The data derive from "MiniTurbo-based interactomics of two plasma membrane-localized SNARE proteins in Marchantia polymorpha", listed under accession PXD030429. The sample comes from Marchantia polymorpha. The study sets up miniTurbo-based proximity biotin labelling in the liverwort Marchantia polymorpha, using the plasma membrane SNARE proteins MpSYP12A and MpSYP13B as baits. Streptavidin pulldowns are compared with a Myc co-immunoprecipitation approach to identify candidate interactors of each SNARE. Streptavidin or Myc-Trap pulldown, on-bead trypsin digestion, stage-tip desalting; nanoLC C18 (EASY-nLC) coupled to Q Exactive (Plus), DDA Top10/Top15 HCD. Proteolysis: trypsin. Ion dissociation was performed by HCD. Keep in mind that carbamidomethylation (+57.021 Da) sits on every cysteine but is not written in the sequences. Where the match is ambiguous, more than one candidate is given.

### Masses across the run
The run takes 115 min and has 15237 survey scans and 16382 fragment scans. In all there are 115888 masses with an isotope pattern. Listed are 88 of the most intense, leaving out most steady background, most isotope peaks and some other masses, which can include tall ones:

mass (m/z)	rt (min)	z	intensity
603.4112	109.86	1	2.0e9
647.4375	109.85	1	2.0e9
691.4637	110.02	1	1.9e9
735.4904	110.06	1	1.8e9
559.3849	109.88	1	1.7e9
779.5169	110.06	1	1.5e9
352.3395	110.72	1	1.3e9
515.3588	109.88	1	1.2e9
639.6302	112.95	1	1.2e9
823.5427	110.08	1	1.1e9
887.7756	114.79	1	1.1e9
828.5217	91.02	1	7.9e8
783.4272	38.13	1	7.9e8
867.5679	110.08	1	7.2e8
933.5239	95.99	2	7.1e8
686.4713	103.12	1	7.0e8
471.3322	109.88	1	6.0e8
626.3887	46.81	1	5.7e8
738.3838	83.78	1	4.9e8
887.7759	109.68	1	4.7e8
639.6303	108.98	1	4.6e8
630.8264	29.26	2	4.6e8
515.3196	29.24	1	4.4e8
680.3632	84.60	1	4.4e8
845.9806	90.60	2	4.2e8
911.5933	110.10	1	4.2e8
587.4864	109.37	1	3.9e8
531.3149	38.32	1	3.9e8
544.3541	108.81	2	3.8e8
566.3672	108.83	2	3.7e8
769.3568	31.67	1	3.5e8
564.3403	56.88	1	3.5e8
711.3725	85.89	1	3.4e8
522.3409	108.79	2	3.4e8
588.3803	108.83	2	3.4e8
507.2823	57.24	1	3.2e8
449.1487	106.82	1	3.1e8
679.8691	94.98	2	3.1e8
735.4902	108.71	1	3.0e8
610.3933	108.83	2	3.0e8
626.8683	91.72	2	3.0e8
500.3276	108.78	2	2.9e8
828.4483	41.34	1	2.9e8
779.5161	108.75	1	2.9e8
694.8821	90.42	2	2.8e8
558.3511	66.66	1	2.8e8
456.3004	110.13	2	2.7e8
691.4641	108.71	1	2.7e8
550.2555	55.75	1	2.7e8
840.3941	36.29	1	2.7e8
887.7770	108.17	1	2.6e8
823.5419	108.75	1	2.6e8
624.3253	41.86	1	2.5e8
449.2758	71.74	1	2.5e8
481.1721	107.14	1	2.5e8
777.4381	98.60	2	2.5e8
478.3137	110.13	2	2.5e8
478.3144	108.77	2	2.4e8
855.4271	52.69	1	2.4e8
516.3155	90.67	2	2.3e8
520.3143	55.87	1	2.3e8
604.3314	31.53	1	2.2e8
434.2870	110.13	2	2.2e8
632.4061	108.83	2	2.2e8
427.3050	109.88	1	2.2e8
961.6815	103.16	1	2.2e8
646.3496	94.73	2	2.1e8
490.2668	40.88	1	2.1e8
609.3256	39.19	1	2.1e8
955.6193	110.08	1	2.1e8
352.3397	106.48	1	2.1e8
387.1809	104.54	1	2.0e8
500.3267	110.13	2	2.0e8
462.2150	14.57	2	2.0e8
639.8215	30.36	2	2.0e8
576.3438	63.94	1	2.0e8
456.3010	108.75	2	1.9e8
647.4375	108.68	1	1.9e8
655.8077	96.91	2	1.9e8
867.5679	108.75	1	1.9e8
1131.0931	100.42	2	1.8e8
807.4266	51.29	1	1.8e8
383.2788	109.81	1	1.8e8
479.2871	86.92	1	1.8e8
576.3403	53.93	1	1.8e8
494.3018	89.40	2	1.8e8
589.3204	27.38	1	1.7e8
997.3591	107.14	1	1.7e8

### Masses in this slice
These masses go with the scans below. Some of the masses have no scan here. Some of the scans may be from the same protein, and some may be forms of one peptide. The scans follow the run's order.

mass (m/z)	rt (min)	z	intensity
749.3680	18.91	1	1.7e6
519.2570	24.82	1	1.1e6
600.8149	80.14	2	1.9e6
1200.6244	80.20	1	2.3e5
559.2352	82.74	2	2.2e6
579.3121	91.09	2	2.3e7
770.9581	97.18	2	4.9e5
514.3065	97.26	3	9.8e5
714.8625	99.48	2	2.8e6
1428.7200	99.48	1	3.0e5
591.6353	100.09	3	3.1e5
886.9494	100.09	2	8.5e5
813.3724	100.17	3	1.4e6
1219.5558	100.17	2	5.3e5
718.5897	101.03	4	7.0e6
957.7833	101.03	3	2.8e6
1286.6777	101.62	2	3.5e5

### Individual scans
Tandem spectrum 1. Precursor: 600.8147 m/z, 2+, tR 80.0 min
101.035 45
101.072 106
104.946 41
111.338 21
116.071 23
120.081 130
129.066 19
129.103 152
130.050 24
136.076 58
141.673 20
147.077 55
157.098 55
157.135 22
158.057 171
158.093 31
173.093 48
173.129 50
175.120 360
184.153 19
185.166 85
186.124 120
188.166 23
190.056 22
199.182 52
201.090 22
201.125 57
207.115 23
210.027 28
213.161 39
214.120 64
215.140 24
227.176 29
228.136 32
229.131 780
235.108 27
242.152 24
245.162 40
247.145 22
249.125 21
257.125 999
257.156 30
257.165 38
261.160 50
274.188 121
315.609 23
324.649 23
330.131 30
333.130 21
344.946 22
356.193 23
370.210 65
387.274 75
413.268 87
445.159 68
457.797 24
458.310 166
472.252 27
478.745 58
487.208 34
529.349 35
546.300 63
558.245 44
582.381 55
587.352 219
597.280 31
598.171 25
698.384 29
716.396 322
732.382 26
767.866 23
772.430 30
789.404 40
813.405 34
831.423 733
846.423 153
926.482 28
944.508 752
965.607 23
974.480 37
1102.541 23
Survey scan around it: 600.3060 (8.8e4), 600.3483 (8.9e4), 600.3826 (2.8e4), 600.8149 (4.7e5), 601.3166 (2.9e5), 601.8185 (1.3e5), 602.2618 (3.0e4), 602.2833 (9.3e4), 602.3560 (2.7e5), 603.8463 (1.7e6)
Peak annotations: 175.12 = y1 +R | 274.19 = y2 +V | 387.27 = y3 +L | 458.31 = y4 +A | 587.35 = y5 +E | 716.40 = y6 +E | 831.42 = y7 +D | 944.51 = y8 +I | 101.04 = b1 +(+43.01)-G | 158.06 = b2 +G | 257.13 = b3 +V | 370.21 = b4 +I | 158.09 = y1-NH3 | 257.17 = y2-NH3 | 698.38 = y6-H2O | 813.41 = y7-H2O | 229.13 = a3 | 129.10 = internal GV-CO | 157.10 = internal GV | 185.17 = internal VI-CO | 213.16 = internal VI | 330.13 = internal EEA | 445.16 = internal DEEA | 487.21 = internal IDEE
Best hit: (+43.01)-GGVIDEEALVR (85%)
Protein: D-3-phosphoglycerate dehydrogenase (MARPO_0030s0029, A0A2R6X868)

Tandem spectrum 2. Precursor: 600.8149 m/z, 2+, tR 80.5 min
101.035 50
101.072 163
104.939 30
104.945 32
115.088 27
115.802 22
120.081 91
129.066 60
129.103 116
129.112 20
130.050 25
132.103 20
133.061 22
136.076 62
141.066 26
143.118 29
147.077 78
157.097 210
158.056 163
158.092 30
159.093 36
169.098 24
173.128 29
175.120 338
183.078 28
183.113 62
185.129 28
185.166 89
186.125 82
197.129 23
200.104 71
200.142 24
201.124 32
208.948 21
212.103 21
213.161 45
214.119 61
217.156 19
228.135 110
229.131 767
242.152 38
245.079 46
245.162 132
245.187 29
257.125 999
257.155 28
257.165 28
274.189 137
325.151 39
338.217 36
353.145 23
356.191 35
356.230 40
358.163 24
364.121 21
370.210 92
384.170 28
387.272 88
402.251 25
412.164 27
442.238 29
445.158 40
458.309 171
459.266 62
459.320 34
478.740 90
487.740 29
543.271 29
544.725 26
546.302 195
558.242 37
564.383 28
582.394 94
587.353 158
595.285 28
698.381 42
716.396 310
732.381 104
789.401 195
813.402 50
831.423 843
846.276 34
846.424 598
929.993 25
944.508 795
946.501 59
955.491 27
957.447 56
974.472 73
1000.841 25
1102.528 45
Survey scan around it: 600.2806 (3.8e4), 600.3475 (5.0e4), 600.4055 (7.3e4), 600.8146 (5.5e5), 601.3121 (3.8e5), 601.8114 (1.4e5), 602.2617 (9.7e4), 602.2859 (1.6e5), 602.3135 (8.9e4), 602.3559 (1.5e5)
Same precursor as scan 1. Shared peaks include scan 1's y1, y2, y3, y4, y5, y6, y7 and y8.
Peak annotations: 175.12 = y1 +R | 274.19 = y2 +V | 387.27 = y3 +L | 458.31 = y4 +A | 587.35 = y5 +E | 716.40 = y6 +E | 831.42 = y7 +D | 944.51 = y8 +I | 101.04 = b1 +(+43.01)-G | 158.06 = b2 +G | 257.13 = b3 +V | 370.21 = b4 +I | 158.09 = y1-NH3 | 257.17 = y2-NH3 | 698.38 = y6-H2O | 229.13 = a3 | 129.10 = internal GV-CO | 157.10 = internal GV | 185.13 = internal AL | 185.17 = internal VI-CO | 213.16 = internal VI | 245.08 = internal DE | 358.16 = internal IDE | 445.16 = internal DEEA
Best hit: (+43.01)-GGVIDEEALVR (85%)
Protein: D-3-phosphoglycerate dehydrogenase (MARPO_0030s0029, A0A2R6X868)

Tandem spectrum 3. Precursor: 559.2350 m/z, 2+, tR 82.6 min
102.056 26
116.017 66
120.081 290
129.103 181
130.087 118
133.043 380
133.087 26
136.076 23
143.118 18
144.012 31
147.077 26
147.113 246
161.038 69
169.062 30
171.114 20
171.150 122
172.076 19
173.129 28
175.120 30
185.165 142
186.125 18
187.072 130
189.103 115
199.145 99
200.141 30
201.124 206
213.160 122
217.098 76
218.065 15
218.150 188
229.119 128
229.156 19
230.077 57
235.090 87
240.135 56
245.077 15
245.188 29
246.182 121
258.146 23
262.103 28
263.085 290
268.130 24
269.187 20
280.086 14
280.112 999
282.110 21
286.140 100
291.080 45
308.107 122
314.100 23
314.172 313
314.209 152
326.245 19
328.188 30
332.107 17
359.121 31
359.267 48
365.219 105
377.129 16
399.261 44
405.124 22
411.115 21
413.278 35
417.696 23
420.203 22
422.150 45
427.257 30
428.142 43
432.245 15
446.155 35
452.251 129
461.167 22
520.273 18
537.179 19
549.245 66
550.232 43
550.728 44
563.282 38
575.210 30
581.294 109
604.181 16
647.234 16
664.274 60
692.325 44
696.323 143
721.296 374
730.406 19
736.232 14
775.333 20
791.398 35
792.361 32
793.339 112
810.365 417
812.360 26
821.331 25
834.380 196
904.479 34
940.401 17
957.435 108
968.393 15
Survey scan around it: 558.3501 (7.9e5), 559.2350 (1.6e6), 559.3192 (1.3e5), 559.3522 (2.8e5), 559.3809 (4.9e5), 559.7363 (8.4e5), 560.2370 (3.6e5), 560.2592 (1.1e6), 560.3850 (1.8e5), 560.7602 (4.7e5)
Peak annotations: 147.11 = y1 +K | 218.15 = y2 +A | 365.22 = y3 +F | 452.25 = y4 +S | 581.29 = y5 +E | 696.32 = y6 +D | 810.37 = y7 +N | 957.44 = y8 +F | 308.11 = b2 +CF | 422.15 = b3 +N | 537.18 = b4 +D | 129.10 = y1-H2O | 130.09 = y1-NH3 | 200.14 = y2-H2O | 201.12 = y2-NH3 | 563.28 = y5-H2O | 792.36 = y7-H2O | 793.34 = y7-NH3 | 940.40 = y8-NH3 | 405.12 = b3-NH3 | 736.23 = b6-NH3 | 133.04 = a1 | 280.11 = a2 | 550.23 = parent-H2O²⁺ | 550.73 = parent-NH3²⁺ | 230.08 = internal ND | 245.08 = internal DE | 314.10 = internal DES-H2O | 332.11 = internal DES | 359.12 = internal NDE | 446.16 = internal NDES | 102.06 = E immonium | 120.08 = F immonium
Best hit: CFNDESFAK (99%)
Protein: D-3-phosphoglycerate dehydrogenase (MARPO_0030s0029, A0A2R6X868)

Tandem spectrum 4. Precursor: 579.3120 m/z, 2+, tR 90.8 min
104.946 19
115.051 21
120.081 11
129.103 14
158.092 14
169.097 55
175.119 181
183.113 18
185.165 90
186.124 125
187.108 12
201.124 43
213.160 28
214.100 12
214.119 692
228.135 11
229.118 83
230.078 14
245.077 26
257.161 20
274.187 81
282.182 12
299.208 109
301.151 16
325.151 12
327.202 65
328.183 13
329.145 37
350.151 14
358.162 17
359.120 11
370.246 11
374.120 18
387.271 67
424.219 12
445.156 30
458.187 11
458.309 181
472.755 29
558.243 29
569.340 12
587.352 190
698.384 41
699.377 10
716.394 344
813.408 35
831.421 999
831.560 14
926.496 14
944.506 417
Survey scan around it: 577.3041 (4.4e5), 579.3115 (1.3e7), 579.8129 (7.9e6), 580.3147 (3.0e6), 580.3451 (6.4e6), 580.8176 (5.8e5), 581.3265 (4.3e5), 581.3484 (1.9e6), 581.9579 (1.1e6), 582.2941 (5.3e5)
Relative to scan 1, the neutral mass is about 43.01 Da lighter. The peaks in common include scan 1's y1, y2, y3, y4, y5, y6, y7 and y8. Shifted by that mass: scan 1's b2 to 115.05, b3 to 214.12, b4 to 327.20.
Peak annotations: 175.12 = y1 +R | 274.19 = y2 +V | 387.27 = y3 +L | 458.31 = y4 +A | 587.35 = y5 +E | 716.39 = y6 +E | 831.42 = y7 +D | 944.51 = y8 +I | 472.76 = y8²⁺ | 115.05 = b2 +GG | 214.12 = b3 +V | 327.20 = b4 +I | 158.09 = y1-NH3 | 257.16 = y2-NH3 | 370.25 = y3-NH3 | 569.34 = y5-H2O | 698.38 = y6-H2O | 813.41 = y7-H2O | 926.50 = y8-H2O | 424.22 = b5-H2O | 186.12 = a3 | 299.21 = a4 | 185.17 = internal VI-CO | 201.12 = internal ID-CO | 213.16 = internal VI | 229.12 = internal ID | 245.08 = internal DE | 358.16 = internal IDE | 374.12 = internal DEE | 445.16 = internal DEEA
Best hit: GGVIDEEALVR (99%)
Protein: D-3-phosphoglycerate dehydrogenase (MARPO_0030s0029, A0A2R6X868)

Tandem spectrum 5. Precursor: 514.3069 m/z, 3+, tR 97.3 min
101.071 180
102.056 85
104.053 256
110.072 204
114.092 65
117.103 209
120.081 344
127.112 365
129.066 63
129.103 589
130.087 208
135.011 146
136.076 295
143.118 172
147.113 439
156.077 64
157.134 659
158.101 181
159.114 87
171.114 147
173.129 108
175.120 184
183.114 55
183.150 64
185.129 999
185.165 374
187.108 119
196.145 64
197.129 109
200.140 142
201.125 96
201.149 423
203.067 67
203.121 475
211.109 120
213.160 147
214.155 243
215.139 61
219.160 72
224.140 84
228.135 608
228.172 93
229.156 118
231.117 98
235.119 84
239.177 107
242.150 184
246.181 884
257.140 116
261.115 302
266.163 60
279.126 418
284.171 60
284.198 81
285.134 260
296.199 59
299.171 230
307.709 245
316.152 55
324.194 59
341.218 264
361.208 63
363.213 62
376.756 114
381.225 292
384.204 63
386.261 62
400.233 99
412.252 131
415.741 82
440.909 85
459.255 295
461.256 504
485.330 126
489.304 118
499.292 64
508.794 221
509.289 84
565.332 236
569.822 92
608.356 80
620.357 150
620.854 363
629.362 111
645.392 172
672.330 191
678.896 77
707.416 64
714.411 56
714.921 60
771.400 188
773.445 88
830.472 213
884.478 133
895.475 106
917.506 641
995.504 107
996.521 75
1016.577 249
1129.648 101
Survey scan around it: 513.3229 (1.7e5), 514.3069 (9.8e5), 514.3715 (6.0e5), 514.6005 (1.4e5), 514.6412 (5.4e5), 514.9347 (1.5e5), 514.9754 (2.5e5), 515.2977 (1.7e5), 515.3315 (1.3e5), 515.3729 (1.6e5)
Peak annotations: 147.11 = y1 +K | 246.18 = y2 +V | 361.21 = y3 +D | 489.30 = y4 +K | 645.39 = y6 +GV | 773.45 = y8 +GA | 830.47 = y9 +G | 415.74 = y9²⁺ | 917.51 = y10 +S | 459.26 = y10²⁺ | 1016.58 = y11 +V | 508.79 = y11²⁺ | 1129.65 = y12 +L | 565.33 = y12²⁺ | 629.36 = y13²⁺ +Q | 678.90 = y14²⁺ +V | 714.41 = y15²⁺ +A | 185.13 = b2 +LA | 284.20 = b3 +V | 412.25 = b4 +Q | 129.10 = y1-H2O | 130.09 = y1-NH3 | 228.17 = y2-H2O | 229.16 = y2-NH3 | 620.36 = y13-H2O²⁺ | 620.85 = y13-NH3²⁺ | 157.13 = a2 | 228.14 = internal AGV | 299.17 = internal AVQ | 341.22 = internal VQL | 101.07 = Q immonium
Best hit: LAVQLVSGGAGVKDVK (99%)
Protein: D-3-phosphoglycerate dehydrogenase (MARPO_0030s0029, A0A2R6X868)

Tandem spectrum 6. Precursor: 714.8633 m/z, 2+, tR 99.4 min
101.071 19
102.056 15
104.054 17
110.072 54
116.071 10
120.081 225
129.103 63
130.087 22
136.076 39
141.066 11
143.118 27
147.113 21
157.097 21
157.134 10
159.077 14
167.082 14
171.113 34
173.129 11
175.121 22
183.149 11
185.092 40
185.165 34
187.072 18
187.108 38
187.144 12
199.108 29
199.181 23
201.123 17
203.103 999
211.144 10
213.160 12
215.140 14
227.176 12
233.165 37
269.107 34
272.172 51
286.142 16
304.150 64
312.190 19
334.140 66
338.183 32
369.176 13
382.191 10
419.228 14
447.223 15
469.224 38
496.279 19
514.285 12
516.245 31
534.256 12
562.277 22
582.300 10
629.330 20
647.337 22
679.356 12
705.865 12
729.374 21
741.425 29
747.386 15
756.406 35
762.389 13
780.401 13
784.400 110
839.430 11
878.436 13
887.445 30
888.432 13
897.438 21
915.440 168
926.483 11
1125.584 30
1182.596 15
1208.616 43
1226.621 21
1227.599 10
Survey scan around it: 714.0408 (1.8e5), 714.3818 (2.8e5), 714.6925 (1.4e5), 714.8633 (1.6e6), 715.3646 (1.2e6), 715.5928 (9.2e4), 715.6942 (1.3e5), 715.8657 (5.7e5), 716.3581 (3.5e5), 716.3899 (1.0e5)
Peak annotations: 203.10 = y2 +PS | 304.15 = y3 +T | 514.29 = y5 +PL | 187.07 = b2 +AD | 334.14 = b3 +F | 447.22 = b4 +I | 534.26 = b5 +S | 647.34 = b6 +L | 784.40 = b7 +H | 915.44 = b8 +M | 1125.58 = b10 +PL | 1226.62 = b11 +T | 185.09 = y2-H2O | 286.14 = y3-H2O | 496.28 = y5-H2O | 516.25 = b5-H2O | 629.33 = b6-H2O | 897.44 = b8-H2O | 1208.62 = b11-H2O | 159.08 = a2 | 419.23 = a4 | 756.41 = a7 | 887.45 = a8 | 705.87 = parent-H2O²⁺ | 171.11 = internal TP-CO | 173.13 = internal IS-CO | 183.15 = internal PL-CO | 187.14 = internal LT-CO | 199.11 = internal TP | 201.12 = internal IS | 211.14 = internal PL | 215.14 = internal LT | 269.11 = internal HM | 312.19 = internal PLT | 338.18 = internal SLH | 382.19 = internal LHM | 469.22 = internal SLHM | 104.05 = M immonium | 110.07 = H immonium | 120.08 = F immonium
Best hit: ADFISLHMPLTPS (99%)
Protein: D-3-phosphoglycerate dehydrogenase (MARPO_0030s0029, A0A2R6X868)

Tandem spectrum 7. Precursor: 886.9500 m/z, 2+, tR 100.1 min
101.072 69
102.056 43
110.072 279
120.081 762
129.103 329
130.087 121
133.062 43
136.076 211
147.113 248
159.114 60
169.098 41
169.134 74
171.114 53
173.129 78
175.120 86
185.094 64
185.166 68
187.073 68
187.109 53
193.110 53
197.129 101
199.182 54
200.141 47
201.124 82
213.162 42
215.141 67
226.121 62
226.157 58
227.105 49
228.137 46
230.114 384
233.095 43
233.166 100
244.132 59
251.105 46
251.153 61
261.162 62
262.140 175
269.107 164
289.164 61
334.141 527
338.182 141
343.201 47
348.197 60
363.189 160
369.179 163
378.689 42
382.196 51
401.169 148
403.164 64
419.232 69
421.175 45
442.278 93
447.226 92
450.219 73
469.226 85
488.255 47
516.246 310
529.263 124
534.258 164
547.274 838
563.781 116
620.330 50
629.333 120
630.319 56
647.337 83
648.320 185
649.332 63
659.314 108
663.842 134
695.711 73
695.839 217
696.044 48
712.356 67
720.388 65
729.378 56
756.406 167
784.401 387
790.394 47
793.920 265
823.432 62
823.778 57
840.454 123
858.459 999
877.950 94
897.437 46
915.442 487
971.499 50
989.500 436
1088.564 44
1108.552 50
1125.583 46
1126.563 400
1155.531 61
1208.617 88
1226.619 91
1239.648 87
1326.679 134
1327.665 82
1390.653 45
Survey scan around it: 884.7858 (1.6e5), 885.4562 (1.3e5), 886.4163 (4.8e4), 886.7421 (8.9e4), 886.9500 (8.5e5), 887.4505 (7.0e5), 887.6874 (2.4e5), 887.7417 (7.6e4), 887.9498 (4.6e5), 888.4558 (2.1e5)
Compared with scan 6, the neutral mass is about 344.17 Da heavier. Shared peaks include scan 6's b3, b4, b5, b6, b7, b8, b10 and b11. Moved by the same mass: that scan's y2 to 547.27 (y5 here), y3 to 648.32 (y6 here), y5 to 858.46 (y8 here).
Peak annotations: 147.11 = y1 +K | 262.14 = y2 +D | 363.19 = y3 +T | 450.22 = y4 +S | 547.27 = y5 +P | 648.32 = y6 +T | 858.46 = y8 +PL | 989.50 = y9 +M | 1126.56 = y10 +H | 563.78 = y10²⁺ | 1239.65 = y11 +L | 620.33 = y11²⁺ | 1326.68 = y12 +S | 663.84 = y12²⁺ | 720.39 = y13²⁺ +I | 793.92 = y14²⁺ +F | 187.07 = b2 +AD | 334.14 = b3 +F | 447.23 = b4 +I | 534.26 = b5 +S | 647.34 = b6 +L | 784.40 = b7 +H | 915.44 = b8 +M | 1125.58 = b10 +PL | 1226.62 = b11 +T | 129.10 = y1-H2O | 130.09 = y1-NH3 | 244.13 = y2-H2O | 529.26 = y5-H2O | 630.32 = y6-H2O | 840.45 = y8-H2O | 971.50 = y9-H2O | 1108.55 = y10-H2O | 516.25 = b5-H2O | 629.33 = b6-H2O | 897.44 = b8-H2O | 1208.62 = b11-H2O | 419.23 = a4 | 756.41 = a7 | 877.95 = parent-H2O²⁺ | 173.13 = internal IS-CO | 185.09 = internal PS | 197.13 = internal LT-H2O | 201.12 = internal IS | 215.14 = internal LT | 233.17 = internal FI-CO | 251.15 = internal LH | 261.16 = internal FI | 269.11 = internal HM | 338.18 = internal SLH | 401.17 = internal PSTD | 469.23 = internal SLHM | 110.07 = H immonium | 120.08 = F immonium
Best hit: ADFISLHMPLTPSTDK (99%)
Protein: D-3-phosphoglycerate dehydrogenase (MARPO_0030s0029, A0A2R6X868)

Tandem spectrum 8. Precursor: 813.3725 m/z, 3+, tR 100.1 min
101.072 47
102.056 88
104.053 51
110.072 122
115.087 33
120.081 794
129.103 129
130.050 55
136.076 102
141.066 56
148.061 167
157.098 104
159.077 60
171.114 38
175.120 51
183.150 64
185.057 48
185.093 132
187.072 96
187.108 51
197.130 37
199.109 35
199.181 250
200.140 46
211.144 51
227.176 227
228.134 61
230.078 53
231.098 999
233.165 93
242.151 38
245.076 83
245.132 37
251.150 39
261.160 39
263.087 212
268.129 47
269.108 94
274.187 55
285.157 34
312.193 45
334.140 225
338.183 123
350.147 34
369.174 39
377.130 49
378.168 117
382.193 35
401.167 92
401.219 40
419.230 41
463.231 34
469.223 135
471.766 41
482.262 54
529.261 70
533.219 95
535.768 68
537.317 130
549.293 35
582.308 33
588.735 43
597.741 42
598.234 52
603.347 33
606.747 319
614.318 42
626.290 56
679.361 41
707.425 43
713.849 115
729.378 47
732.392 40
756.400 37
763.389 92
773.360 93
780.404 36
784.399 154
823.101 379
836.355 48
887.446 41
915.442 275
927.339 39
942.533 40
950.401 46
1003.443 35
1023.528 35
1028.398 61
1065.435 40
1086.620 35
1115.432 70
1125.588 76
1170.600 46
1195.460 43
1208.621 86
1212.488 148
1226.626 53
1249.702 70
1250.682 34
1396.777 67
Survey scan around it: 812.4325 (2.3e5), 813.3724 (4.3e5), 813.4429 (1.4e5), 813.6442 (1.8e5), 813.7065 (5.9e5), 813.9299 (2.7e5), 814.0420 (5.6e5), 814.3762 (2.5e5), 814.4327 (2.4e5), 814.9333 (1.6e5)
Compared with scan 7, this peptide measures about 665.21 Da heavier. Recurring here: scan 7's b2, b3, b7, b8 and b11. Shifted by that mass: that scan's y3 to 1028.40 (y8 here), y4 to 1115.43 (y9 here), y5 to 1212.49 (y10 here).
Peak annotations: 148.06 = y1 +E | 263.09 = y2 +D | 377.13 = y3 +N | 1028.40 = y8 | 1115.43 = y9 +S | 1212.49 = y10 +P | 606.75 = y10²⁺ | 187.07 = b2 +AD | 334.14 = b3 +F | 784.40 = b7 | 915.44 = b8 +M | 1226.63 = b11 +PLT | 130.05 = y1-H2O | 245.08 = y2-H2O | 1195.46 = y10-NH3 | 597.74 = y10-H2O²⁺ | 598.23 = y10-NH3²⁺ | 1208.62 = b11-H2O | 159.08 = a2 | 756.40 = a7 | 887.45 = a8 | 312.19 = internal PLT | 338.18 = internal SLH | 382.19 = internal LHM | 401.17 = internal PSTD | 469.22 = internal SLHM | 529.26 = internal PSTDK | 102.06 = E immonium | 104.05 = M immonium | 110.07 = H immonium | 120.08 = F immonium
Best hit: ADFISLHMPLTPSTDKCFNDE (99%)
Protein: D-3-phosphoglycerate dehydrogenase (MARPO_0030s0029, A0A2R6X868)

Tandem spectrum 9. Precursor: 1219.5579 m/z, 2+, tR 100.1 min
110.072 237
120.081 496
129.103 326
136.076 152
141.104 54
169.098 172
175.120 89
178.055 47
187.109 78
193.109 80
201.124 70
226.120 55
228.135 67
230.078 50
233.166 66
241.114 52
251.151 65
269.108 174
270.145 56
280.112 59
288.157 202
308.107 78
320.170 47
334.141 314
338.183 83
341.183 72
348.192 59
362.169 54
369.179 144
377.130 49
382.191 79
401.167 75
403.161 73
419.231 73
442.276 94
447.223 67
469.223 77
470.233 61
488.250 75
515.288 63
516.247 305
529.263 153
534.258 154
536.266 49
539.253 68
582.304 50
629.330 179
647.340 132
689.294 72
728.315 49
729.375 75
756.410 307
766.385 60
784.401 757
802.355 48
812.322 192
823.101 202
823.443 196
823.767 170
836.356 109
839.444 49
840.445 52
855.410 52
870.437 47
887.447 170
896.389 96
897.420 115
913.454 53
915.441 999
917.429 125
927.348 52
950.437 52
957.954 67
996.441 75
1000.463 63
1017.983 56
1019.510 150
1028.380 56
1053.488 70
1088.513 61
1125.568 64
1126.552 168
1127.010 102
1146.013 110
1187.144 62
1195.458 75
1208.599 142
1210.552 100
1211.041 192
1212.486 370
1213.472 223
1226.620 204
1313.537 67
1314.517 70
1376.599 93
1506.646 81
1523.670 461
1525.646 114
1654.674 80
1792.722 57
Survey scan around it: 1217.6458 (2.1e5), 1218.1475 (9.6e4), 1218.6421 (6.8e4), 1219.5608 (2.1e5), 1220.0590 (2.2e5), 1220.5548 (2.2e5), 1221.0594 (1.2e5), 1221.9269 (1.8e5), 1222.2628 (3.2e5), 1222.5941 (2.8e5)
Same neutral mass as scan 8, at another charge and at about the same time. Shared peaks include scan 8's b3, b7, b8, b11, y3, y8 and y10.
Peak annotations: 377.13 = y3 +NDE | 812.32 = y6 +KCF | 927.35 = y7 +D | 1028.38 = y8 +T | 1212.49 = y10 +PS | 1313.54 = y11 +T | 1523.67 = y13 +PL | 896.39 = y15²⁺ +HM | 996.44 = y17²⁺ +SL | 334.14 = b3 +ADF | 447.22 = b4 +I | 534.26 = b5 +S | 647.34 = b6 +L | 784.40 = b7 +H | 915.44 = b8 +M | 1125.57 = b10 +PL | 1226.62 = b11 +T | 957.95 = b17²⁺ | 1088.51 = b19²⁺ +FN | 1146.01 = b20²⁺ +D | 1195.46 = y10-NH3 | 1506.65 = y13-NH3 | 516.25 = b5-H2O | 629.33 = b6-H2O | 766.39 = b7-H2O | 897.42 = b8-H2O | 1208.60 = b11-H2O | 419.23 = a4 | 887.45 = a8 | 1210.55 = parent-H2O²⁺ | 1211.04 = parent-NH3²⁺ | 201.12 = internal IS | 230.08 = internal ND | 241.11 = internal HM-CO | 251.15 = internal LH | 269.11 = internal HM | 280.11 = internal CF-CO | 308.11 = internal CF | 320.17 = internal SLH-H2O | 338.18 = internal SLH | 348.19 = internal FIS | 382.19 = internal LHM | 401.17 = internal PSTD | 469.22 = internal SLHM | 529.26 = internal PSTDK | 689.29 = internal PSTDKC | 110.07 = H immonium | 120.08 = F immonium
Best hit: ADFISLHMPLTPSTDKCFNDE (99%)
Protein: D-3-phosphoglycerate dehydrogenase (MARPO_0030s0029, A0A2R6X868)

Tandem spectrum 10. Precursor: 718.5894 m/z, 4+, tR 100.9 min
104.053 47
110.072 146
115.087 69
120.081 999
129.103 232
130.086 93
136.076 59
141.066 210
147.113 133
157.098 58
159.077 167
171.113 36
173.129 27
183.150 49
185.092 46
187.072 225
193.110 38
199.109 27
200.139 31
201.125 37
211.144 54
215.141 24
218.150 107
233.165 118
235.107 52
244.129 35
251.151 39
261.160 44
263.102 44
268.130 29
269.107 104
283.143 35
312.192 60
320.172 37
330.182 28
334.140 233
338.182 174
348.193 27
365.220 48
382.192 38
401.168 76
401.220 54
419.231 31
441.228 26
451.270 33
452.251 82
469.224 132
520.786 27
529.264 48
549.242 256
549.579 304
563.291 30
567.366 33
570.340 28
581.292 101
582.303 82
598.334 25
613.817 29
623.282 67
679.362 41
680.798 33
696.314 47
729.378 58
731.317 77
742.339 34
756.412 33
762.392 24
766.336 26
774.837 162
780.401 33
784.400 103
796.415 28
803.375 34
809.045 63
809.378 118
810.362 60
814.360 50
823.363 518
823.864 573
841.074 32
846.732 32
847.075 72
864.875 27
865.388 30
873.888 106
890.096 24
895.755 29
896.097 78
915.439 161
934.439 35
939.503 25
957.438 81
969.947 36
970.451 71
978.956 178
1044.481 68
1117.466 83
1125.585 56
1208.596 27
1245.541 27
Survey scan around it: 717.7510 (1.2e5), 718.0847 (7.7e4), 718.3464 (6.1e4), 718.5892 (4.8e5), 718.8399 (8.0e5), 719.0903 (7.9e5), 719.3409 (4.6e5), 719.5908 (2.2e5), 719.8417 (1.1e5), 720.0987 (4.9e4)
Relative to scan 9, this peptide measures about 433.23 Da heavier. Shared peaks include scan 9's b3, b7, b8 and b10. Shifted by that mass: scan 9's y3 to 810.36 (y7 here).
Peak annotations: 147.11 = y1 +K | 218.15 = y2 +A | 365.22 = y3 +F | 452.25 = y4 +S | 581.29 = y5 +E | 696.31 = y6 +D | 810.36 = y7 +N | 957.44 = y8 +F | 1117.47 = y9 +C | 623.28 = y10²⁺ +K | 680.80 = y11²⁺ +D | 731.32 = y12²⁺ +T | 774.84 = y13²⁺ +S | 823.36 = y14²⁺ +P | 549.24 = y14³⁺ | 873.89 = y15²⁺ +T | 978.96 = y17²⁺ +PL | 1044.48 = y18²⁺ +M | 742.34 = y19³⁺ +H | 809.05 = y21³⁺ +SL | 846.73 = y22³⁺ +I | 895.76 = y23³⁺ +F | 187.07 = b2 +AD | 334.14 = b3 +F | 784.40 = b7 | 915.44 = b8 +M | 1125.59 = b10 +PL | 563.29 = b10²⁺ | 613.82 = b11²⁺ +T | 129.10 = y1-H2O | 130.09 = y1-NH3 | 200.14 = y2-H2O | 201.13 = y2-NH3 | 348.19 = y3-NH3 | 814.36 = y14-H2O²⁺ | 864.88 = y15-H2O²⁺ | 969.95 = y17-H2O²⁺ | 970.45 = y17-NH3²⁺ | 159.08 = a2 | 157.10 = internal PS-CO | 171.11 = internal TP-CO | 183.15 = internal PL-CO | 185.09 = internal PS | 199.11 = internal TP | 211.14 = internal PL | 215.14 = internal LT | 233.17 = internal FI-CO | 235.11 = internal SF | 244.13 = internal DK | 251.15 = internal LH | 261.16 = internal FI | 263.10 = internal DF | 269.11 = internal HM | 312.19 = internal PLT | 320.17 = internal SLH-H2O | 338.18 = internal SLH | 382.19 = internal LHM | 401.17 = internal PSTD | 451.27 = internal ISLH | 469.22 = internal SLHM | 529.26 = internal PSTDK | 104.05 = M immonium | 110.07 = H immonium | 120.08 = F immonium | 549.58 = y14³⁺ 13C | 809.38 = y21³⁺ 13C | 823.86 = y14²⁺ 13C | 896.10 = y23³⁺ 13C
Best hit: ADFISLHMPLTPSTDKCFNDESFAK (99%)
Protein: D-3-phosphoglycerate dehydrogenase (MARPO_0030s0029, A0A2R6X868)

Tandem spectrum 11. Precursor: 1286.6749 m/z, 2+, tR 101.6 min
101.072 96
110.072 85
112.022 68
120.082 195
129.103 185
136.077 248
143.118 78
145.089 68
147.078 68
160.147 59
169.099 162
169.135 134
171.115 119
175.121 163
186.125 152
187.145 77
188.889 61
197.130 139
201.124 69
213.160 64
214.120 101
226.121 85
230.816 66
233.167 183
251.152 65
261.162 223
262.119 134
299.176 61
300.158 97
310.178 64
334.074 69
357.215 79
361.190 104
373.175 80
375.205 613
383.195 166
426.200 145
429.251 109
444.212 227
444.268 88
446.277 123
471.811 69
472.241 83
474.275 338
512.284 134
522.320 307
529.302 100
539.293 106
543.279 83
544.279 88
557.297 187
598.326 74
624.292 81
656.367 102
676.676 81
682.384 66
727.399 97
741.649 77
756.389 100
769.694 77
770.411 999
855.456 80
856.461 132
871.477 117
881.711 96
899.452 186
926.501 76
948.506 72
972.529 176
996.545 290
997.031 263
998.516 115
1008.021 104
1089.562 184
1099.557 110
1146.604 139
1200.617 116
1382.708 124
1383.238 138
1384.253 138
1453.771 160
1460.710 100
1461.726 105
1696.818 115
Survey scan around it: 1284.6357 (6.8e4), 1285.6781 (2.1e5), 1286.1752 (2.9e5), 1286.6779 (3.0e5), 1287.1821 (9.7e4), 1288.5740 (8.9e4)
Peak annotations: 770.41 = y7 | 899.45 = y8 +E | 998.52 = y9 +V | 1099.56 = y10 +T | 1460.71 = y13 +DVF | 300.16 = b3 +ALD | 444.21 = b5 +SG | 557.30 = b6 +I | 656.37 = b7 +V | 727.40 = b8 +A | 855.46 = b9 +Q | 926.50 = b10 +A | 129.10 = y1-H2O | 426.20 = b5-H2O | 539.29 = b6-H2O | 1453.77 = b15-H2O | 1146.60 = b23-NH3²⁺ | 529.30 = a6 | 299.18 = internal VAQ | 357.22 = internal SGIV | 373.18 = internal LDSG | 101.07 = Q immonium | 120.08 = F immonium | 856.46 = b9 13C
Best hit: ALDSGIVAQAALDVFTVEPPAKDDK selected as M+2 (99%)
Protein: D-3-phosphoglycerate dehydrogenase (MARPO_0030s0029, A0A2R6X868)

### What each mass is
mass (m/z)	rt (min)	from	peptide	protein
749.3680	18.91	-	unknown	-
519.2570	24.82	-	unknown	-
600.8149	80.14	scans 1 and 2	(+43.01)-GGVIDEEALVR	D-3-phosphoglycerate dehydrogenase (A0A2R6X868)
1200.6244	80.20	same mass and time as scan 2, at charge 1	(+43.01)-GGVIDEEALVR	D-3-phosphoglycerate dehydrogenase (A0A2R6X868)
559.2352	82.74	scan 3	CFNDESFAK	D-3-phosphoglycerate dehydrogenase (A0A2R6X868)
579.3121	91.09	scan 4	GGVIDEEALVR	D-3-phosphoglycerate dehydrogenase (A0A2R6X868)
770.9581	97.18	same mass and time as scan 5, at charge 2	LAVQLVSGGAGVKDVK	D-3-phosphoglycerate dehydrogenase (A0A2R6X868)
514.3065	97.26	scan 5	LAVQLVSGGAGVKDVK	D-3-phosphoglycerate dehydrogenase (A0A2R6X868)
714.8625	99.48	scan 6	ADFISLHMPLTPS	D-3-phosphoglycerate dehydrogenase (A0A2R6X868)
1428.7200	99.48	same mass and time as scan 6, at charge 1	ADFISLHMPLTPS	D-3-phosphoglycerate dehydrogenase (A0A2R6X868)
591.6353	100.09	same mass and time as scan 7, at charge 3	ADFISLHMPLTPSTDK	D-3-phosphoglycerate dehydrogenase (A0A2R6X868)
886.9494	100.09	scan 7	ADFISLHMPLTPSTDK	D-3-phosphoglycerate dehydrogenase (A0A2R6X868)
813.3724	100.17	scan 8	ADFISLHMPLTPSTDKCFNDE	D-3-phosphoglycerate dehydrogenase (A0A2R6X868)
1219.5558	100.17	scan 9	ADFISLHMPLTPSTDKCFNDE	D-3-phosphoglycerate dehydrogenase (A0A2R6X868)
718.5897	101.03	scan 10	ADFISLHMPLTPSTDKCFNDESFAK	D-3-phosphoglycerate dehydrogenase (A0A2R6X868)
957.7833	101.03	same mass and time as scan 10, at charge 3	ADFISLHMPLTPSTDKCFNDESFAK	D-3-phosphoglycerate dehydrogenase (A0A2R6X868)
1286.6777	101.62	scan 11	ALDSGIVAQAALDVFTVEPPAKDDK selected as M+2	D-3-phosphoglycerate dehydrogenase (A0A2R6X868)

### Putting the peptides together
- Scans 1, 2, 3, 4, 5, 6, 7, 8, 9, 10 and 11: 8 peptides of D-3-phosphoglycerate dehydrogenase (MARPO_0030s0029, A0A2R6X868). These scans cover residues 283-307, 320-355 and 426-441 of its 630 residues.